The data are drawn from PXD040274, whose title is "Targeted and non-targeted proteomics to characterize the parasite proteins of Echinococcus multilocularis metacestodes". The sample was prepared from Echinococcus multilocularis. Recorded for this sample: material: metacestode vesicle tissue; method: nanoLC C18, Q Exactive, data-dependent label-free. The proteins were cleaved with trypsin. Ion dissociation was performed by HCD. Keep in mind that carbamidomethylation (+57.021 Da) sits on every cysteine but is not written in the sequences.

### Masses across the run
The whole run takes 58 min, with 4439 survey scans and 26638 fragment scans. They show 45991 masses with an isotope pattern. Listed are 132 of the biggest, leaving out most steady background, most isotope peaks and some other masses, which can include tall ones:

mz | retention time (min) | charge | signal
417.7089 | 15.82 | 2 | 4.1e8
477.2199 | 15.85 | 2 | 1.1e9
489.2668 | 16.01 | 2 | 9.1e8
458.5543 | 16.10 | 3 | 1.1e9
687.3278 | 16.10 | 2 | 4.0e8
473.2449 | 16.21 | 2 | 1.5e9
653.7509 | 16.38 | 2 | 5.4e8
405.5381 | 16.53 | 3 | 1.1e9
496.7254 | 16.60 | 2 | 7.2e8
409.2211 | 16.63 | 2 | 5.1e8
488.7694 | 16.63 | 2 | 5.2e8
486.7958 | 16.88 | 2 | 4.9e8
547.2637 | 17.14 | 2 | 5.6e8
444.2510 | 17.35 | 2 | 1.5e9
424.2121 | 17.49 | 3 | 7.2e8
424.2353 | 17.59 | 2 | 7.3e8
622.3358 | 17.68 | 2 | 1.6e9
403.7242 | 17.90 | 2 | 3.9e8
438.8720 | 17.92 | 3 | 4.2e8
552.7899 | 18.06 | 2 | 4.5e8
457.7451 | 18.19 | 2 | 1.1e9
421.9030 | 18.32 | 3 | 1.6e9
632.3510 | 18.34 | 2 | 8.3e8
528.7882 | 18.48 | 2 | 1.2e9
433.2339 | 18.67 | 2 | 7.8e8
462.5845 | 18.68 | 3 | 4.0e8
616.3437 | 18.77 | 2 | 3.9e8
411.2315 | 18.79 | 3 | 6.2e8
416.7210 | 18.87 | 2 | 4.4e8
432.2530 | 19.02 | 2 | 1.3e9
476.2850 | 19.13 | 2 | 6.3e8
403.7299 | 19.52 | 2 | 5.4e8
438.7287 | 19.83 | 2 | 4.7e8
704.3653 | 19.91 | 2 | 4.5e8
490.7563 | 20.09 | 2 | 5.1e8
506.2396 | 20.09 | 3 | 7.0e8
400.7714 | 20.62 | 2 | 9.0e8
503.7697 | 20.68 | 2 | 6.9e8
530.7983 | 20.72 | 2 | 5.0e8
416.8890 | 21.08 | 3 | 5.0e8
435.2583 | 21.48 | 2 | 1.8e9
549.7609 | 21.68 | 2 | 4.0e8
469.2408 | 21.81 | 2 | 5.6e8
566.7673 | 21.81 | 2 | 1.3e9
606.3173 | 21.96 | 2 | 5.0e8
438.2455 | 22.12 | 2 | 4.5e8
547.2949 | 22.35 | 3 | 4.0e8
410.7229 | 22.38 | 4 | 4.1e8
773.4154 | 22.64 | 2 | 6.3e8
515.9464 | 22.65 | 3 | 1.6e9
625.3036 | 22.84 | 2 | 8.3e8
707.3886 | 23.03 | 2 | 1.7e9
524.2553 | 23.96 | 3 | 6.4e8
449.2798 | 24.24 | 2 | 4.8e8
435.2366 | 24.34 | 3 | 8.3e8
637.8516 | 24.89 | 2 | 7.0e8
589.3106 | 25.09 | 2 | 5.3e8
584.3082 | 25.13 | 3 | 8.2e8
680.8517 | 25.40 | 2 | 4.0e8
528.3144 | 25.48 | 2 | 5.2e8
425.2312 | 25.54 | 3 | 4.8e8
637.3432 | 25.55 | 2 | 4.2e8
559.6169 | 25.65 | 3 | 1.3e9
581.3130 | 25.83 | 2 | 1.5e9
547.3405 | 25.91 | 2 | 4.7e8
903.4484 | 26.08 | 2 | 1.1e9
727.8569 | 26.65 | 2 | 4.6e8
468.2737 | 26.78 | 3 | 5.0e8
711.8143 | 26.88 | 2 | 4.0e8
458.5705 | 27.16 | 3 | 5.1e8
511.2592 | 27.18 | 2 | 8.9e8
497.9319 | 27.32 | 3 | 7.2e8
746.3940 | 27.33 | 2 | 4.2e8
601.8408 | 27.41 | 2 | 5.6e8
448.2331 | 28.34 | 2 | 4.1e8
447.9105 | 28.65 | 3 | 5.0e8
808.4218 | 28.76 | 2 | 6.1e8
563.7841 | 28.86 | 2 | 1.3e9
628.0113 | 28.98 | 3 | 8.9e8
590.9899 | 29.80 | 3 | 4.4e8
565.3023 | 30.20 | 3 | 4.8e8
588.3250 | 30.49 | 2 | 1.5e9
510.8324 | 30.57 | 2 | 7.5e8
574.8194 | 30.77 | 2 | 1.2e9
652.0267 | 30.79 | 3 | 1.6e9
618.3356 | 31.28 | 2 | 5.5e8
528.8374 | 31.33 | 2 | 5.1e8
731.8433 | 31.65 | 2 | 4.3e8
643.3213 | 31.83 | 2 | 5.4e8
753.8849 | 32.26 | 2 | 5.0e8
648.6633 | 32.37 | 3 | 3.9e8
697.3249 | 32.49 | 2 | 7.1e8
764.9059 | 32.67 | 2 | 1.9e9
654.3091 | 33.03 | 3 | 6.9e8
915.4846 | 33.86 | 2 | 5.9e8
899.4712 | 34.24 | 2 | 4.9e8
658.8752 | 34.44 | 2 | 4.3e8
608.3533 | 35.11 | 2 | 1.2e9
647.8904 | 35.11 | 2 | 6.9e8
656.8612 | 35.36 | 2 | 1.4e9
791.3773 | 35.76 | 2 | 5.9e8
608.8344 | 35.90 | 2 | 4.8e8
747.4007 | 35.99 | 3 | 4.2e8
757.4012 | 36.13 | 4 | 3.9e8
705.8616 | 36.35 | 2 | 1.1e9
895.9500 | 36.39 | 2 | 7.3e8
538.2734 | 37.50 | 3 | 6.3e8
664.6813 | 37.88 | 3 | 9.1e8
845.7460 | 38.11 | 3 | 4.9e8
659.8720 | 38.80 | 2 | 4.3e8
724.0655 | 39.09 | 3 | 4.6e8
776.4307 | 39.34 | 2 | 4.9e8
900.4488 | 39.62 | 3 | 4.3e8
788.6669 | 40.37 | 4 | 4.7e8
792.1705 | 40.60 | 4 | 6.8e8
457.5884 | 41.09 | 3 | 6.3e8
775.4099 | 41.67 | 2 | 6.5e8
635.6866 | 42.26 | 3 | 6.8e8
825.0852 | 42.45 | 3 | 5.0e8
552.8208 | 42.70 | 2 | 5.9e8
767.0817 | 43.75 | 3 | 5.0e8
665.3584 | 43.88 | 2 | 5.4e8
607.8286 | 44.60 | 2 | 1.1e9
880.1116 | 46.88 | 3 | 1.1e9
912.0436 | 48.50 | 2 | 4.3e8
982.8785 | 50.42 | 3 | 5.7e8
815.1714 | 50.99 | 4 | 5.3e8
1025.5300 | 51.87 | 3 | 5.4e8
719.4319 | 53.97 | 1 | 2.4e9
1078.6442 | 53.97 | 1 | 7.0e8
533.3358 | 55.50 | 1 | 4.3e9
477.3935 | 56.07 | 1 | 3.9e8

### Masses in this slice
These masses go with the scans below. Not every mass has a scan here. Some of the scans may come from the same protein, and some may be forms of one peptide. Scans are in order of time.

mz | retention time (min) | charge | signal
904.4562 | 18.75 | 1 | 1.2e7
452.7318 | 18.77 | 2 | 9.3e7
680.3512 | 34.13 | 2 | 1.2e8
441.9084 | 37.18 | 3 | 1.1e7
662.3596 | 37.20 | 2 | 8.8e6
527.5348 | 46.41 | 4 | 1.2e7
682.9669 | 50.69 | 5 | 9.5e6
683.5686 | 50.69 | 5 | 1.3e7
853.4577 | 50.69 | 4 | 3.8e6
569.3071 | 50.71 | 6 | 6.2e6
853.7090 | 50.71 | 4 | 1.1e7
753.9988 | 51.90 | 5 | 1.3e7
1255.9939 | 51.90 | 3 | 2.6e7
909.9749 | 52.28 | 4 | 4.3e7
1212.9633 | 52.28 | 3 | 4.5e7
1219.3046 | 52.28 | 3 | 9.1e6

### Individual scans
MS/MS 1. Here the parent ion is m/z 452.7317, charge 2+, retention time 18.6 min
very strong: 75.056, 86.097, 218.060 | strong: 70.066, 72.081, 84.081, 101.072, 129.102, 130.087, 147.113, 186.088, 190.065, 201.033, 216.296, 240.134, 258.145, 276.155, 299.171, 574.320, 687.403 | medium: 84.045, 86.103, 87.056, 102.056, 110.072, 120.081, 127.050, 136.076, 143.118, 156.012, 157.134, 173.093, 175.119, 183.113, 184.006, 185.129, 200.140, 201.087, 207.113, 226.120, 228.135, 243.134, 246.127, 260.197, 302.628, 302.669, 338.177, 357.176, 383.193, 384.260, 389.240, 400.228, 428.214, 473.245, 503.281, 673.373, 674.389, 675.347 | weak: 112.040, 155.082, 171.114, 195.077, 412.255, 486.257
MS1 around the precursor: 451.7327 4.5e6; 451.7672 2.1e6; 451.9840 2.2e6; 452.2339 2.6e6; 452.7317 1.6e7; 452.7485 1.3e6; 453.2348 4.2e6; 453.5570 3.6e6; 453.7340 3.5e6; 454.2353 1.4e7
Peptide candidates: {"GCIANLEK": "firm, 99%"}
Fragment matches: 86.097 is imm. L/I, 218.060 is b2, 574.320 is y5, 129.102 is y1-H2O, 299.171 is int. IAN, 687.403 is y6, 147.113 is y1, 190.065 is a2, 84.081 is imm. K-NH3, 258.145 is y2-H2O, 276.155 is y2, 130.087 is y1-NH3, 503.281 is y4, 389.240 is y3, 84.045 is imm. E-H2O, 428.214 is int. ANLE, 87.056 is imm. N, 102.056 is imm. E, 357.176 is int. NLE, 486.257 is y4-NH3, 412.255 is int. IANL

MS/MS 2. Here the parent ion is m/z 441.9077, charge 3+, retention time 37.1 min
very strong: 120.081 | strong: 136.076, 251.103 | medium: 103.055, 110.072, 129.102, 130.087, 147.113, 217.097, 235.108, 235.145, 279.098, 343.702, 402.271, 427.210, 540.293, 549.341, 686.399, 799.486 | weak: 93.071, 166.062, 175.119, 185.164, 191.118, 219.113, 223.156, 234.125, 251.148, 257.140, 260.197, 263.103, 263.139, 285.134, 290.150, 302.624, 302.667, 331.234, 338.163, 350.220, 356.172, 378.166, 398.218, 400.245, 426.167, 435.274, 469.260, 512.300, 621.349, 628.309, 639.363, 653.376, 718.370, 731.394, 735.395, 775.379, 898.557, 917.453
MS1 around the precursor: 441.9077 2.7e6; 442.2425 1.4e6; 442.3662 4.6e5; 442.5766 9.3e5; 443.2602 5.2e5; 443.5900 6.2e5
Peptide candidates: {"FDYVIHFAALK": "firm, 99%"}
Fragment matches: 120.081 is imm. F, 136.076 is imm. Y, 251.103 is int. DY-CO, 279.098 is int. DY, 110.072 is imm. H, 147.113 is y1, 130.087 is y1-NH3, 129.102 is y1-H2O, 686.399 is y6, 235.145 is int. YV-CO, 549.341 is y5, 235.108 is a2, 799.486 is y7, 343.702 is y6++, 427.210 is int. HFAA, 402.271 is y4, 285.134 is int. HF, 290.150 is int. FAA, 263.103 is b2, 260.197 is y2, 378.166 is int. DYV, 191.118 is int. FA-CO, 263.139 is int. YV, 400.245 is y7++, 356.172 is int. HFA, 398.218 is int. IHF, 331.234 is y3, 898.557 is y8, 350.220 is int. VIH, 775.379 is b6, 257.140 is int. HF-CO, 469.260 is int. IHFA, 426.167 is b3, 219.113 is int. FA

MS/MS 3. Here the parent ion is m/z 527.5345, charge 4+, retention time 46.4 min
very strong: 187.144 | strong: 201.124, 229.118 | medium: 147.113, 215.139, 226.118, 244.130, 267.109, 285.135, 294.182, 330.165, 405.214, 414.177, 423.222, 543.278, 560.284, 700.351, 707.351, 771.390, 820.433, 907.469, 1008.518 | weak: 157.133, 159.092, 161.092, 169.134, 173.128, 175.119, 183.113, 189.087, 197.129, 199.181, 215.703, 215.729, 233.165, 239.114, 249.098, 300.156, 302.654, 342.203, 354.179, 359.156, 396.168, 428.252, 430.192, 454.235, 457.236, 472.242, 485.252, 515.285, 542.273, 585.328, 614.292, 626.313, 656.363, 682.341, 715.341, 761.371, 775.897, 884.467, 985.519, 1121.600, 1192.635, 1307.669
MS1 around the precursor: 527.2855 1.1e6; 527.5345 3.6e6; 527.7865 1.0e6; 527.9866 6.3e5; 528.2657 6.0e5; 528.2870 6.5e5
Peptide candidates: {"TIDLLDKDALTSLFHEFK with an M+1 precursor": "firm, 99%"}
Fragment matches: 187.144 is a2, 201.124 is int. SL, 229.118 is int. ID, 560.284 is y4, 707.351 is y5, 907.469 is y7, 414.177 is int. FHE, 1008.518 is y8, 215.139 is b2, 294.182 is y2, 267.109 is int. HE, 147.113 is y1, 405.214 is y3-H2O, 543.278 is y4-H2O isotope, 285.135 is int. FH, 820.433 is y6, 423.222 is y3, 330.165 is b3, 244.130 is int. DK, 173.128 is int. SL-CO, 342.203 is int. IDL, 183.113 is int. SL-H2O, 472.242 is int. LDKD, 454.235 is y7++, 430.192 is int. DKDA, 396.168 is int. FHE-H2O, 197.129 is b2-H2O, 428.252 is int. KDAL, 1121.600 is y9, 542.273 is y4-H2O, 1192.635 is y10, 1307.669 is y11, 300.156 is int. DAL, 239.114 is int. HE-CO, 985.519 is b9, 359.156 is int. DKD, 485.252 is int. SLFH, 161.092 is int. TS-CO, 775.897 is y13++, 249.098 is int. HE-H2O, 189.087 is int. TS, 354.179 is y5++

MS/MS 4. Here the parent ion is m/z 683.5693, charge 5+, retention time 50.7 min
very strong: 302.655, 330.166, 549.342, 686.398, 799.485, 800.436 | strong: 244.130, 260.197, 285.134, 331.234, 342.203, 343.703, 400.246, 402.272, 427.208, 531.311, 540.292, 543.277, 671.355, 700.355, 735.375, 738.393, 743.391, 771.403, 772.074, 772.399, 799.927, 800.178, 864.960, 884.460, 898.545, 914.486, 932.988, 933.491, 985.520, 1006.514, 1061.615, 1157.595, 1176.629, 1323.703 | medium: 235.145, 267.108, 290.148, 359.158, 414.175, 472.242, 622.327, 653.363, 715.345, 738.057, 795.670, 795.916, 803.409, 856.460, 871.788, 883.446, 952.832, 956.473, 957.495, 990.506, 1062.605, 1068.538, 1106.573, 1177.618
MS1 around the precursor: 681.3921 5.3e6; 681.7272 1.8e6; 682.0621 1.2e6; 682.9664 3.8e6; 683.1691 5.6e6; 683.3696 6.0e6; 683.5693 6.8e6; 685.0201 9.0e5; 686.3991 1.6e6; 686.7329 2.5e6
Peptide candidates: {"TIDLLDKDALTSLFHEFKFDYVIHFAALK with an M+3 precursor": "firm, 99%"}
Fragment matches: 686.398 is y6, 799.485 is y7, 549.342 is y5, 800.436 is y13++ isotope, 330.166 is b3, 799.927 is y13++, 985.520 is b9, 402.272 is y4, 343.703 is y6++, 933.491 is y15++ isotope, 285.134 is int. FH, 244.130 is int. DK, 400.246 is y7++, 1061.615 is y9, 342.203 is int. IDL, 260.197 is y2, 914.486 is b8, 738.393 is y18+++ isotope, 427.208 is int. HFAA, 932.988 is y15++, 331.234 is y3, 531.311 is y9++, 671.355 is b6, 898.545 is y8, 1006.514 is y16++, 1323.703 is y11, 1176.629 is y10, 622.327 is y15+++, 267.108 is int. HE, 738.057 is y18+++, 1106.573 is y18++, 290.148 is int. FAA, 359.158 is int. DKD, 472.242 is int. LDKD, 414.175 is int. FHE, 653.363 is b6-H2O

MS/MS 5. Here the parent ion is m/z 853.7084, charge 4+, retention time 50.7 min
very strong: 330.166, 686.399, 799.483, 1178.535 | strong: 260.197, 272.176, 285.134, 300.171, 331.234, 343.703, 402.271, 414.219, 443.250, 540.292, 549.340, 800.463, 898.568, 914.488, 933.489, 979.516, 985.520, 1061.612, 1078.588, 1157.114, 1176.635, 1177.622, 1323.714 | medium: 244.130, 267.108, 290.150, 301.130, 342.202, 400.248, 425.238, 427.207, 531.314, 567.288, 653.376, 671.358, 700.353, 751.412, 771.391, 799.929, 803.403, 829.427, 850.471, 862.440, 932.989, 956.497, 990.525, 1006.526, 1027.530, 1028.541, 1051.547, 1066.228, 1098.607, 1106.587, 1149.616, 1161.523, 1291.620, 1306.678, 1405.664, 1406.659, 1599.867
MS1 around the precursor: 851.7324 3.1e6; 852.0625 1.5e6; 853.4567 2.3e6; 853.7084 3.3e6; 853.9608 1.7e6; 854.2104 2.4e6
Peptide candidates: {"TIDLLDKDALTSLFHEFKFDYVIHFAALK with an M+1 precursor": "firm, 99%"}
Fragment matches: 330.166 is b3, 686.399 is y6, 799.483 is y7, 549.340 is y5, 443.250 is b4, 402.271 is y4, 985.520 is b9, 914.488 is b8, 933.489 is y15++ isotope, 343.703 is y6++, 1176.635 is y10, 1061.612 is y9, 285.134 is int. FH, 1323.714 is y11, 1157.114 is y19++, 331.234 is y3, 260.197 is y2, 932.989 is y15++, 427.207 is int. HFAA, 1106.587 is y18++, 1306.678 is b22++, 1006.526 is y16++, 1066.228 is y27+++, 244.130 is int. DK, 799.929 is y27++++, 400.248 is y7++, 425.238 is b4-H2O, 1098.607 is b10, 342.202 is int. IDL, 267.108 is int. HE, 1027.530 is b26+++, 671.358 is b6, 531.314 is y9++, 290.150 is int. FAA

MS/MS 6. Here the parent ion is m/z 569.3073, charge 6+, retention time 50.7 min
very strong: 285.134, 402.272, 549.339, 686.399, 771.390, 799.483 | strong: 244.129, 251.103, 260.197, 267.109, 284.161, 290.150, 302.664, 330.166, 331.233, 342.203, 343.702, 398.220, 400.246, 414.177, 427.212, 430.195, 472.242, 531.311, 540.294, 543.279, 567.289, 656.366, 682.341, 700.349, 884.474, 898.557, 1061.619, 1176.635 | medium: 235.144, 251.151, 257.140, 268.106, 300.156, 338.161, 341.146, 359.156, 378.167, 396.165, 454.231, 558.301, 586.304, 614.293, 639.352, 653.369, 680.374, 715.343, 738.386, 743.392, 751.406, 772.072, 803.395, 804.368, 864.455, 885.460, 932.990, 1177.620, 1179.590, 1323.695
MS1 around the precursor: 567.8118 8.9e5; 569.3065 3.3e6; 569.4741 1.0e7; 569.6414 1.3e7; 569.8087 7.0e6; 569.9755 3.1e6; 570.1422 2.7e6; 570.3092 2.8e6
Relative to scan 2, this peptide measures about 2087.10 Da heavier. Recurring here: scan 2's y3, y4, y5, y6, y6++, y7, y7++ and y8.
Peptide candidates: {"TIDLLDKDALTSLFHEFKFDYVIHFAALK": "good, 90%"}
Fragment matches: 686.399 is y6, 799.483 is y7, 549.339 is y5, 402.272 is y4, 330.166 is b3, 260.197 is y2, 898.557 is y8, 414.177 is int. FHE, 331.233 is y3, 427.212 is int. HFAA, 290.150 is int. FAA, 1061.619 is y9, 472.242 is int. LDKD, 342.203 is int. IDL, 343.702 is y6++, 398.220 is int. LFH, 400.246 is y7++, 1176.635 is y10, 430.195 is int. DKDA, 531.311 is y9++, 359.156 is int. DKD, 1323.695 is y11, 378.167 is int. DYV, 864.455 is y14++, 932.990 is y15++, 396.165 is int. FHE-H2O, 300.156 is int. DAL

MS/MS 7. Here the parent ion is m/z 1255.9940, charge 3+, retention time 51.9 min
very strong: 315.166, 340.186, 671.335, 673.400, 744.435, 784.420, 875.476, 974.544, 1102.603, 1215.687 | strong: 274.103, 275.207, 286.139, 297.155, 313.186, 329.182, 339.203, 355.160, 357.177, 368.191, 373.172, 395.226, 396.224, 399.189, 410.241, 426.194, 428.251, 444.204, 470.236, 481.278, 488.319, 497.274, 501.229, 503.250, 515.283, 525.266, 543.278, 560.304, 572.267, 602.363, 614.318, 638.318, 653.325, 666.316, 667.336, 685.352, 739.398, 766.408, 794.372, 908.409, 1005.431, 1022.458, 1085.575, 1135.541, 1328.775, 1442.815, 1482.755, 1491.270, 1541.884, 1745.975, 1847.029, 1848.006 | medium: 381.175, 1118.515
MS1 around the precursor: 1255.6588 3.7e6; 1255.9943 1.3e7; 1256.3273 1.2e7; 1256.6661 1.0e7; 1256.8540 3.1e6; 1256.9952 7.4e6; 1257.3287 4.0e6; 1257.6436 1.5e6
Peptide candidates: {"AVGESVQIPLEYYQNNITGFVNLLQVMAANNVKK with an M+1 precursor": "firm, 98%"}
Fragment matches: 875.476 is y8, 671.335 is b7, 784.420 is b8, 974.544 is y9, 744.435 is y7, 1102.603 is y10, 315.166 is int. SVQ, 340.186 is int. PLE, 673.400 is y6, 1215.687 is y11, 1442.815 is y13, 1491.270 is y26++, 274.103 is int. GES, 1847.029 is y17, 766.408 is b8-H2O, 503.250 is int. PLEY, 543.278 is b6, 525.266 is b6-H2O, 653.325 is b7-H2O, 426.194 is b5-H2O, 297.155 is int. SVQ-H2O, 357.177 is b4, 602.363 is y5, 1745.975 is y16, 339.203 is int. QIP, 794.372 is int. PLEYYQ, 1541.884 is y14, 286.139 is int. VGE, 275.207 is y2, 1085.575 is y10-NH3, 515.283 is a6, 373.172 is int. VGES, 666.316 is int. PLEYY, 329.182 is a4, 1482.755 is y26-NH3++, 470.236 is int. QNNI, 488.319 is y4, 1328.775 is y12, 428.251 is int. SVQI

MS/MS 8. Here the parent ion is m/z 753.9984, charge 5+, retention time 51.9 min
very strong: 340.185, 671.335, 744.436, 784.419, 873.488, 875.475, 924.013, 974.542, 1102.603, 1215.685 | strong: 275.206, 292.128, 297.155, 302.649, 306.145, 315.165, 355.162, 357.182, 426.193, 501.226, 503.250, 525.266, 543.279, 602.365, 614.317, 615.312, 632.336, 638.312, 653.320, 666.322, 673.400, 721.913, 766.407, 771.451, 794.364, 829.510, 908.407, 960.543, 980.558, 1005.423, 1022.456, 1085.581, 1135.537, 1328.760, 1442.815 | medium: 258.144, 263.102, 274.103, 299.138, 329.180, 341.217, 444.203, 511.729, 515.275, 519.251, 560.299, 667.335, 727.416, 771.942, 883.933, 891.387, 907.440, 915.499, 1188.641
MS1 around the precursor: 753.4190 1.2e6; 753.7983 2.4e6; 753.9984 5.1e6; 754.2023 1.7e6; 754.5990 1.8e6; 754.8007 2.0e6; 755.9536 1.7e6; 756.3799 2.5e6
Peptide candidates: {"AVGESVQIPLEYYQNNITGFVNLLQVMAANNVKK with an M+1 precursor": "tentative, 45%", "AVGESVQIPLEYYQNN(+0.98)ITGFVNLLQVMAANNVKK": "speculative, 25%", "AVGESVQIPLEYYQN(+0.98)NITGFVNLLQVMAANNVKK": "speculative, 20%", "AVGESVQIPLEYYQ(+0.98)NNITGFVNLLQVMAANNVKK": "speculative, 5%"}
Fragment matches (best match): 875.475 is y8, 924.013 is y17++, 1102.603 is y10, 974.542 is y9, 1215.685 is y11, 671.335 is b7, 744.436 is y7, 340.185 is int. PLE, 873.488 is y16++, 784.419 is b8, 503.250 is int. PLEY, 673.400 is y6, 543.279 is b6, 1085.581 is y10-NH3, 306.145 is int. TGF, 315.165 is int. SVQ, 1442.815 is y13, 653.320 is b7-H2O, 292.128 is int. YQ, 602.365 is y5, 766.407 is b8-H2O, 771.451 is y14++, 721.913 is y13++, 275.206 is y2, 1328.760 is y12, 525.266 is b6-H2O, 426.193 is b5-H2O, 297.155 is int. SVQ-H2O, 357.182 is b4, 980.558 is y18++, 444.203 is b5, 341.217 is int. VQI, 727.416 is y7-NH3, 915.499 is y17-NH3++, 274.103 is int. GES, 329.180 is a4

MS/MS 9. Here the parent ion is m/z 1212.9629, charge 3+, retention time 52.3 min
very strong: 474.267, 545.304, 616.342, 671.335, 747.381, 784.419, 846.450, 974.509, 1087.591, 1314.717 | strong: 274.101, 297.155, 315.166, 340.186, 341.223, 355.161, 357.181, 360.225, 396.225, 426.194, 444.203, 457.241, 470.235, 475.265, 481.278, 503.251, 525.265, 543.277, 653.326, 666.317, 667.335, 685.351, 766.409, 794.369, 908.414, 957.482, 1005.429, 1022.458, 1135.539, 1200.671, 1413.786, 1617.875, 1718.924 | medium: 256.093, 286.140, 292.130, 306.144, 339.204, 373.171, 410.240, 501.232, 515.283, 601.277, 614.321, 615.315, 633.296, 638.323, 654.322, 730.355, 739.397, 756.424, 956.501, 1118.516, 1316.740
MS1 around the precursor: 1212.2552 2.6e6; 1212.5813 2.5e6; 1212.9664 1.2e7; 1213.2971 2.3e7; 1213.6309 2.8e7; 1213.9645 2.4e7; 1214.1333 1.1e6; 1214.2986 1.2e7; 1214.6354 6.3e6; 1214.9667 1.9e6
Peptide candidates: {"AVGESVQIPLEYYQNNITGFVNLLQVMAANNVK": "firm, 99%"}
Fragment matches: 747.381 is y7, 784.419 is b8, 616.342 is y6, 1087.591 is y10, 545.304 is y5, 974.509 is y9, 846.450 is y8, 671.335 is b7, 474.267 is y4, 1314.717 is y12, 766.409 is b8-H2O, 340.186 is int. PLE, 315.166 is int. SVQ, 957.482 is y9-NH3, 543.277 is b6, 653.326 is b7-H2O, 525.265 is b6-H2O, 360.225 is y3, 1718.924 is y16, 503.251 is int. PLEY, 794.369 is int. PLEYYQ, 1413.786 is y13, 297.155 is int. SVQ-H2O, 1200.671 is y11, 1617.875 is y15, 357.181 is b4, 426.194 is b5-H2O, 666.317 is int. PLEYY, 470.235 is int. QNNI, 274.101 is int. GES, 457.241 is y4-NH3, 286.140 is int. VGE, 730.355 is y7-NH3, 256.093 is int. GES-H2O, 306.144 is int. TGF, 515.283 is a6, 339.204 is int. QIP, 373.171 is int. VGES, 292.130 is int. YQ, 756.424 is a8

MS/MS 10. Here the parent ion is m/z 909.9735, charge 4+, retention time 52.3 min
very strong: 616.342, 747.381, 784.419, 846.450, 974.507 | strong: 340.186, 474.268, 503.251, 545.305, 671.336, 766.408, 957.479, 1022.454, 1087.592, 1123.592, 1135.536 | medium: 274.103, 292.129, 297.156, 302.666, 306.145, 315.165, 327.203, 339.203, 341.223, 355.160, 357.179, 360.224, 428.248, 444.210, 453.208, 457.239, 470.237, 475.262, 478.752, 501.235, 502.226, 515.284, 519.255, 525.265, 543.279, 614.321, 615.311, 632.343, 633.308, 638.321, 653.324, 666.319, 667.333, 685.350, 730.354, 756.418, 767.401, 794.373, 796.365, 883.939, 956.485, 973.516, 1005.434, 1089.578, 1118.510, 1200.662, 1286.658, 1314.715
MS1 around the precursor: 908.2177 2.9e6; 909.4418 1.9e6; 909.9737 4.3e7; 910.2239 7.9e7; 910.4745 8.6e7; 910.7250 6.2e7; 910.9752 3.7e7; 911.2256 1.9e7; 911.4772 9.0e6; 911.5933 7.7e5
Same neutral mass as scan 9, in a different charge state and at about the same time. Shared peaks include that scan's y5, y6, y7, y8, y9, y10, y11 and y12.
Peptide candidates: {"AVGESVQIPLEYYQNNITGFVNLLQVMAANNVK": "firm, 99%"}
Fragment matches: 747.381 is y7, 616.342 is y6, 846.450 is y8, 784.419 is b8, 974.507 is y9, 545.305 is y5, 1087.592 is y10, 474.268 is y4, 671.336 is b7, 957.479 is y9-NH3, 340.186 is int. PLE, 766.408 is b8-H2O, 1123.592 is b11, 503.251 is int. PLEY, 306.145 is int. TGF, 794.373 is int. PLEYYQ, 360.224 is y3, 525.265 is b6-H2O, 315.165 is int. SVQ, 1314.715 is y12, 653.324 is b7-H2O, 543.279 is b6, 470.237 is int. QNNI, 457.239 is y4-NH3, 767.401 is b8-NH3, 1200.662 is y11, 730.354 is y7-NH3, 339.203 is int. QIP, 444.210 is b5, 292.129 is int. YQ, 357.179 is b4, 297.156 is int. SVQ-H2O, 428.248 is int. SVQI, 274.103 is int. GES, 1286.658 is b12, 515.284 is a6, 327.203 is int. VNL

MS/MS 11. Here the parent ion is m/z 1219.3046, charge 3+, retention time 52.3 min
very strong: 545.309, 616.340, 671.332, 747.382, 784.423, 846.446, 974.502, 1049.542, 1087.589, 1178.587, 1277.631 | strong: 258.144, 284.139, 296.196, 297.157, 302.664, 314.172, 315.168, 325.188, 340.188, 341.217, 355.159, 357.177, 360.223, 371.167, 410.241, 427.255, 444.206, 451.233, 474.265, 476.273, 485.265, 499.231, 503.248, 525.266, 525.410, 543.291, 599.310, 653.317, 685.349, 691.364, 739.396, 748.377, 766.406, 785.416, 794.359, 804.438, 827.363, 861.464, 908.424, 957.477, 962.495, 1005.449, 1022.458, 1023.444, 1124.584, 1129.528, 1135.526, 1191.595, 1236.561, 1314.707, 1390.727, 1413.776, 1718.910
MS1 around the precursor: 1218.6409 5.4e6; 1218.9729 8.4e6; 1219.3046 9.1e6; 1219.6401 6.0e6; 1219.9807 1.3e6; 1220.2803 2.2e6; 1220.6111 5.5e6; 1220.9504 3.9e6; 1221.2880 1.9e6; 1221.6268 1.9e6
Peptide candidates: {"AVGESVQIP(+15.99)LEYYQNNITGFVNLLQVMAANNVK with an M+3 precursor": "good, 90%"}
Fragment matches: 747.382 is y7, 784.423 is b8, 616.340 is y6, 545.309 is y5, 671.332 is b7, 846.446 is y8, 1087.589 is y10, 974.502 is y9, 1314.707 is y12, 474.265 is y4, 766.406 is b8-H2O, 525.266 is b6-H2O, 1718.910 is y16, 957.477 is y9-NH3, 1413.776 is y13, 371.167 is int. AANN, 341.217 is int. VQI, 360.223 is y3, 444.206 is b5, 599.310 is y6-NH3, 357.177 is b4, 653.317 is b7-H2O

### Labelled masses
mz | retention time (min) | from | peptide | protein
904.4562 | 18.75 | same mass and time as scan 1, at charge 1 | GCIANLEK | UDP-glucose 4-epimerase (A0A068YIL7)
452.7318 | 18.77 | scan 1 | GCIANLEK | UDP-glucose 4-epimerase (A0A068YIL7)
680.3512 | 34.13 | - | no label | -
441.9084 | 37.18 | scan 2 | FDYVIHFAALK | UDP-glucose 4-epimerase (A0A068YIL7)
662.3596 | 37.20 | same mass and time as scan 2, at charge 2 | FDYVIHFAALK | UDP-glucose 4-epimerase (A0A068YIL7)
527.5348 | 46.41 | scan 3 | TIDLLDKDALTSLFHEFK with an M+1 precursor | UDP-glucose 4-epimerase (A0A068YIL7)
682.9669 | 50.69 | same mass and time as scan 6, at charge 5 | TIDLLDKDALTSLFHEFKFDYVIHFAALK | UDP-glucose 4-epimerase (A0A068YIL7)
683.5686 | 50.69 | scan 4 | TIDLLDKDALTSLFHEFKFDYVIHFAALK with an M+3 precursor | UDP-glucose 4-epimerase (A0A068YIL7)
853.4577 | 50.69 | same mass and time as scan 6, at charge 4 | TIDLLDKDALTSLFHEFKFDYVIHFAALK | UDP-glucose 4-epimerase (A0A068YIL7)
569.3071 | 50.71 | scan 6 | TIDLLDKDALTSLFHEFKFDYVIHFAALK | UDP-glucose 4-epimerase (A0A068YIL7)
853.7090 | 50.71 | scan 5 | TIDLLDKDALTSLFHEFKFDYVIHFAALK with an M+1 precursor | UDP-glucose 4-epimerase (A0A068YIL7)
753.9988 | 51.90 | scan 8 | AVGESVQIPLEYYQNNITGFVNLLQVMAANNVKK with an M+1 precursor (uncertain) | UDP-glucose 4-epimerase (A0A068YIL7)
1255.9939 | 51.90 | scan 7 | AVGESVQIPLEYYQNNITGFVNLLQVMAANNVKK with an M+1 precursor | UDP-glucose 4-epimerase (A0A068YIL7)
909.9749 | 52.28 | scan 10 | AVGESVQIPLEYYQNNITGFVNLLQVMAANNVK | UDP-glucose 4-epimerase (A0A068YIL7)
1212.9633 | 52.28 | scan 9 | AVGESVQIPLEYYQNNITGFVNLLQVMAANNVK | UDP-glucose 4-epimerase (A0A068YIL7)
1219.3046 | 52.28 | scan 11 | AVGESVQIP(+15.99)LEYYQNNITGFVNLLQVMAANNVK with an M+3 precursor | UDP-glucose 4-epimerase (A0A068YIL7)

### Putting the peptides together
- Scans 1, 2, 3, 4, 5, 6, 7, 8, 9, 10 and 11: 6 peptides of UDP-glucose 4-epimerase (EmuJ_000984800, A0A068YIL7). These scans cover residues 46-53 and 63-125 of its 351 residues.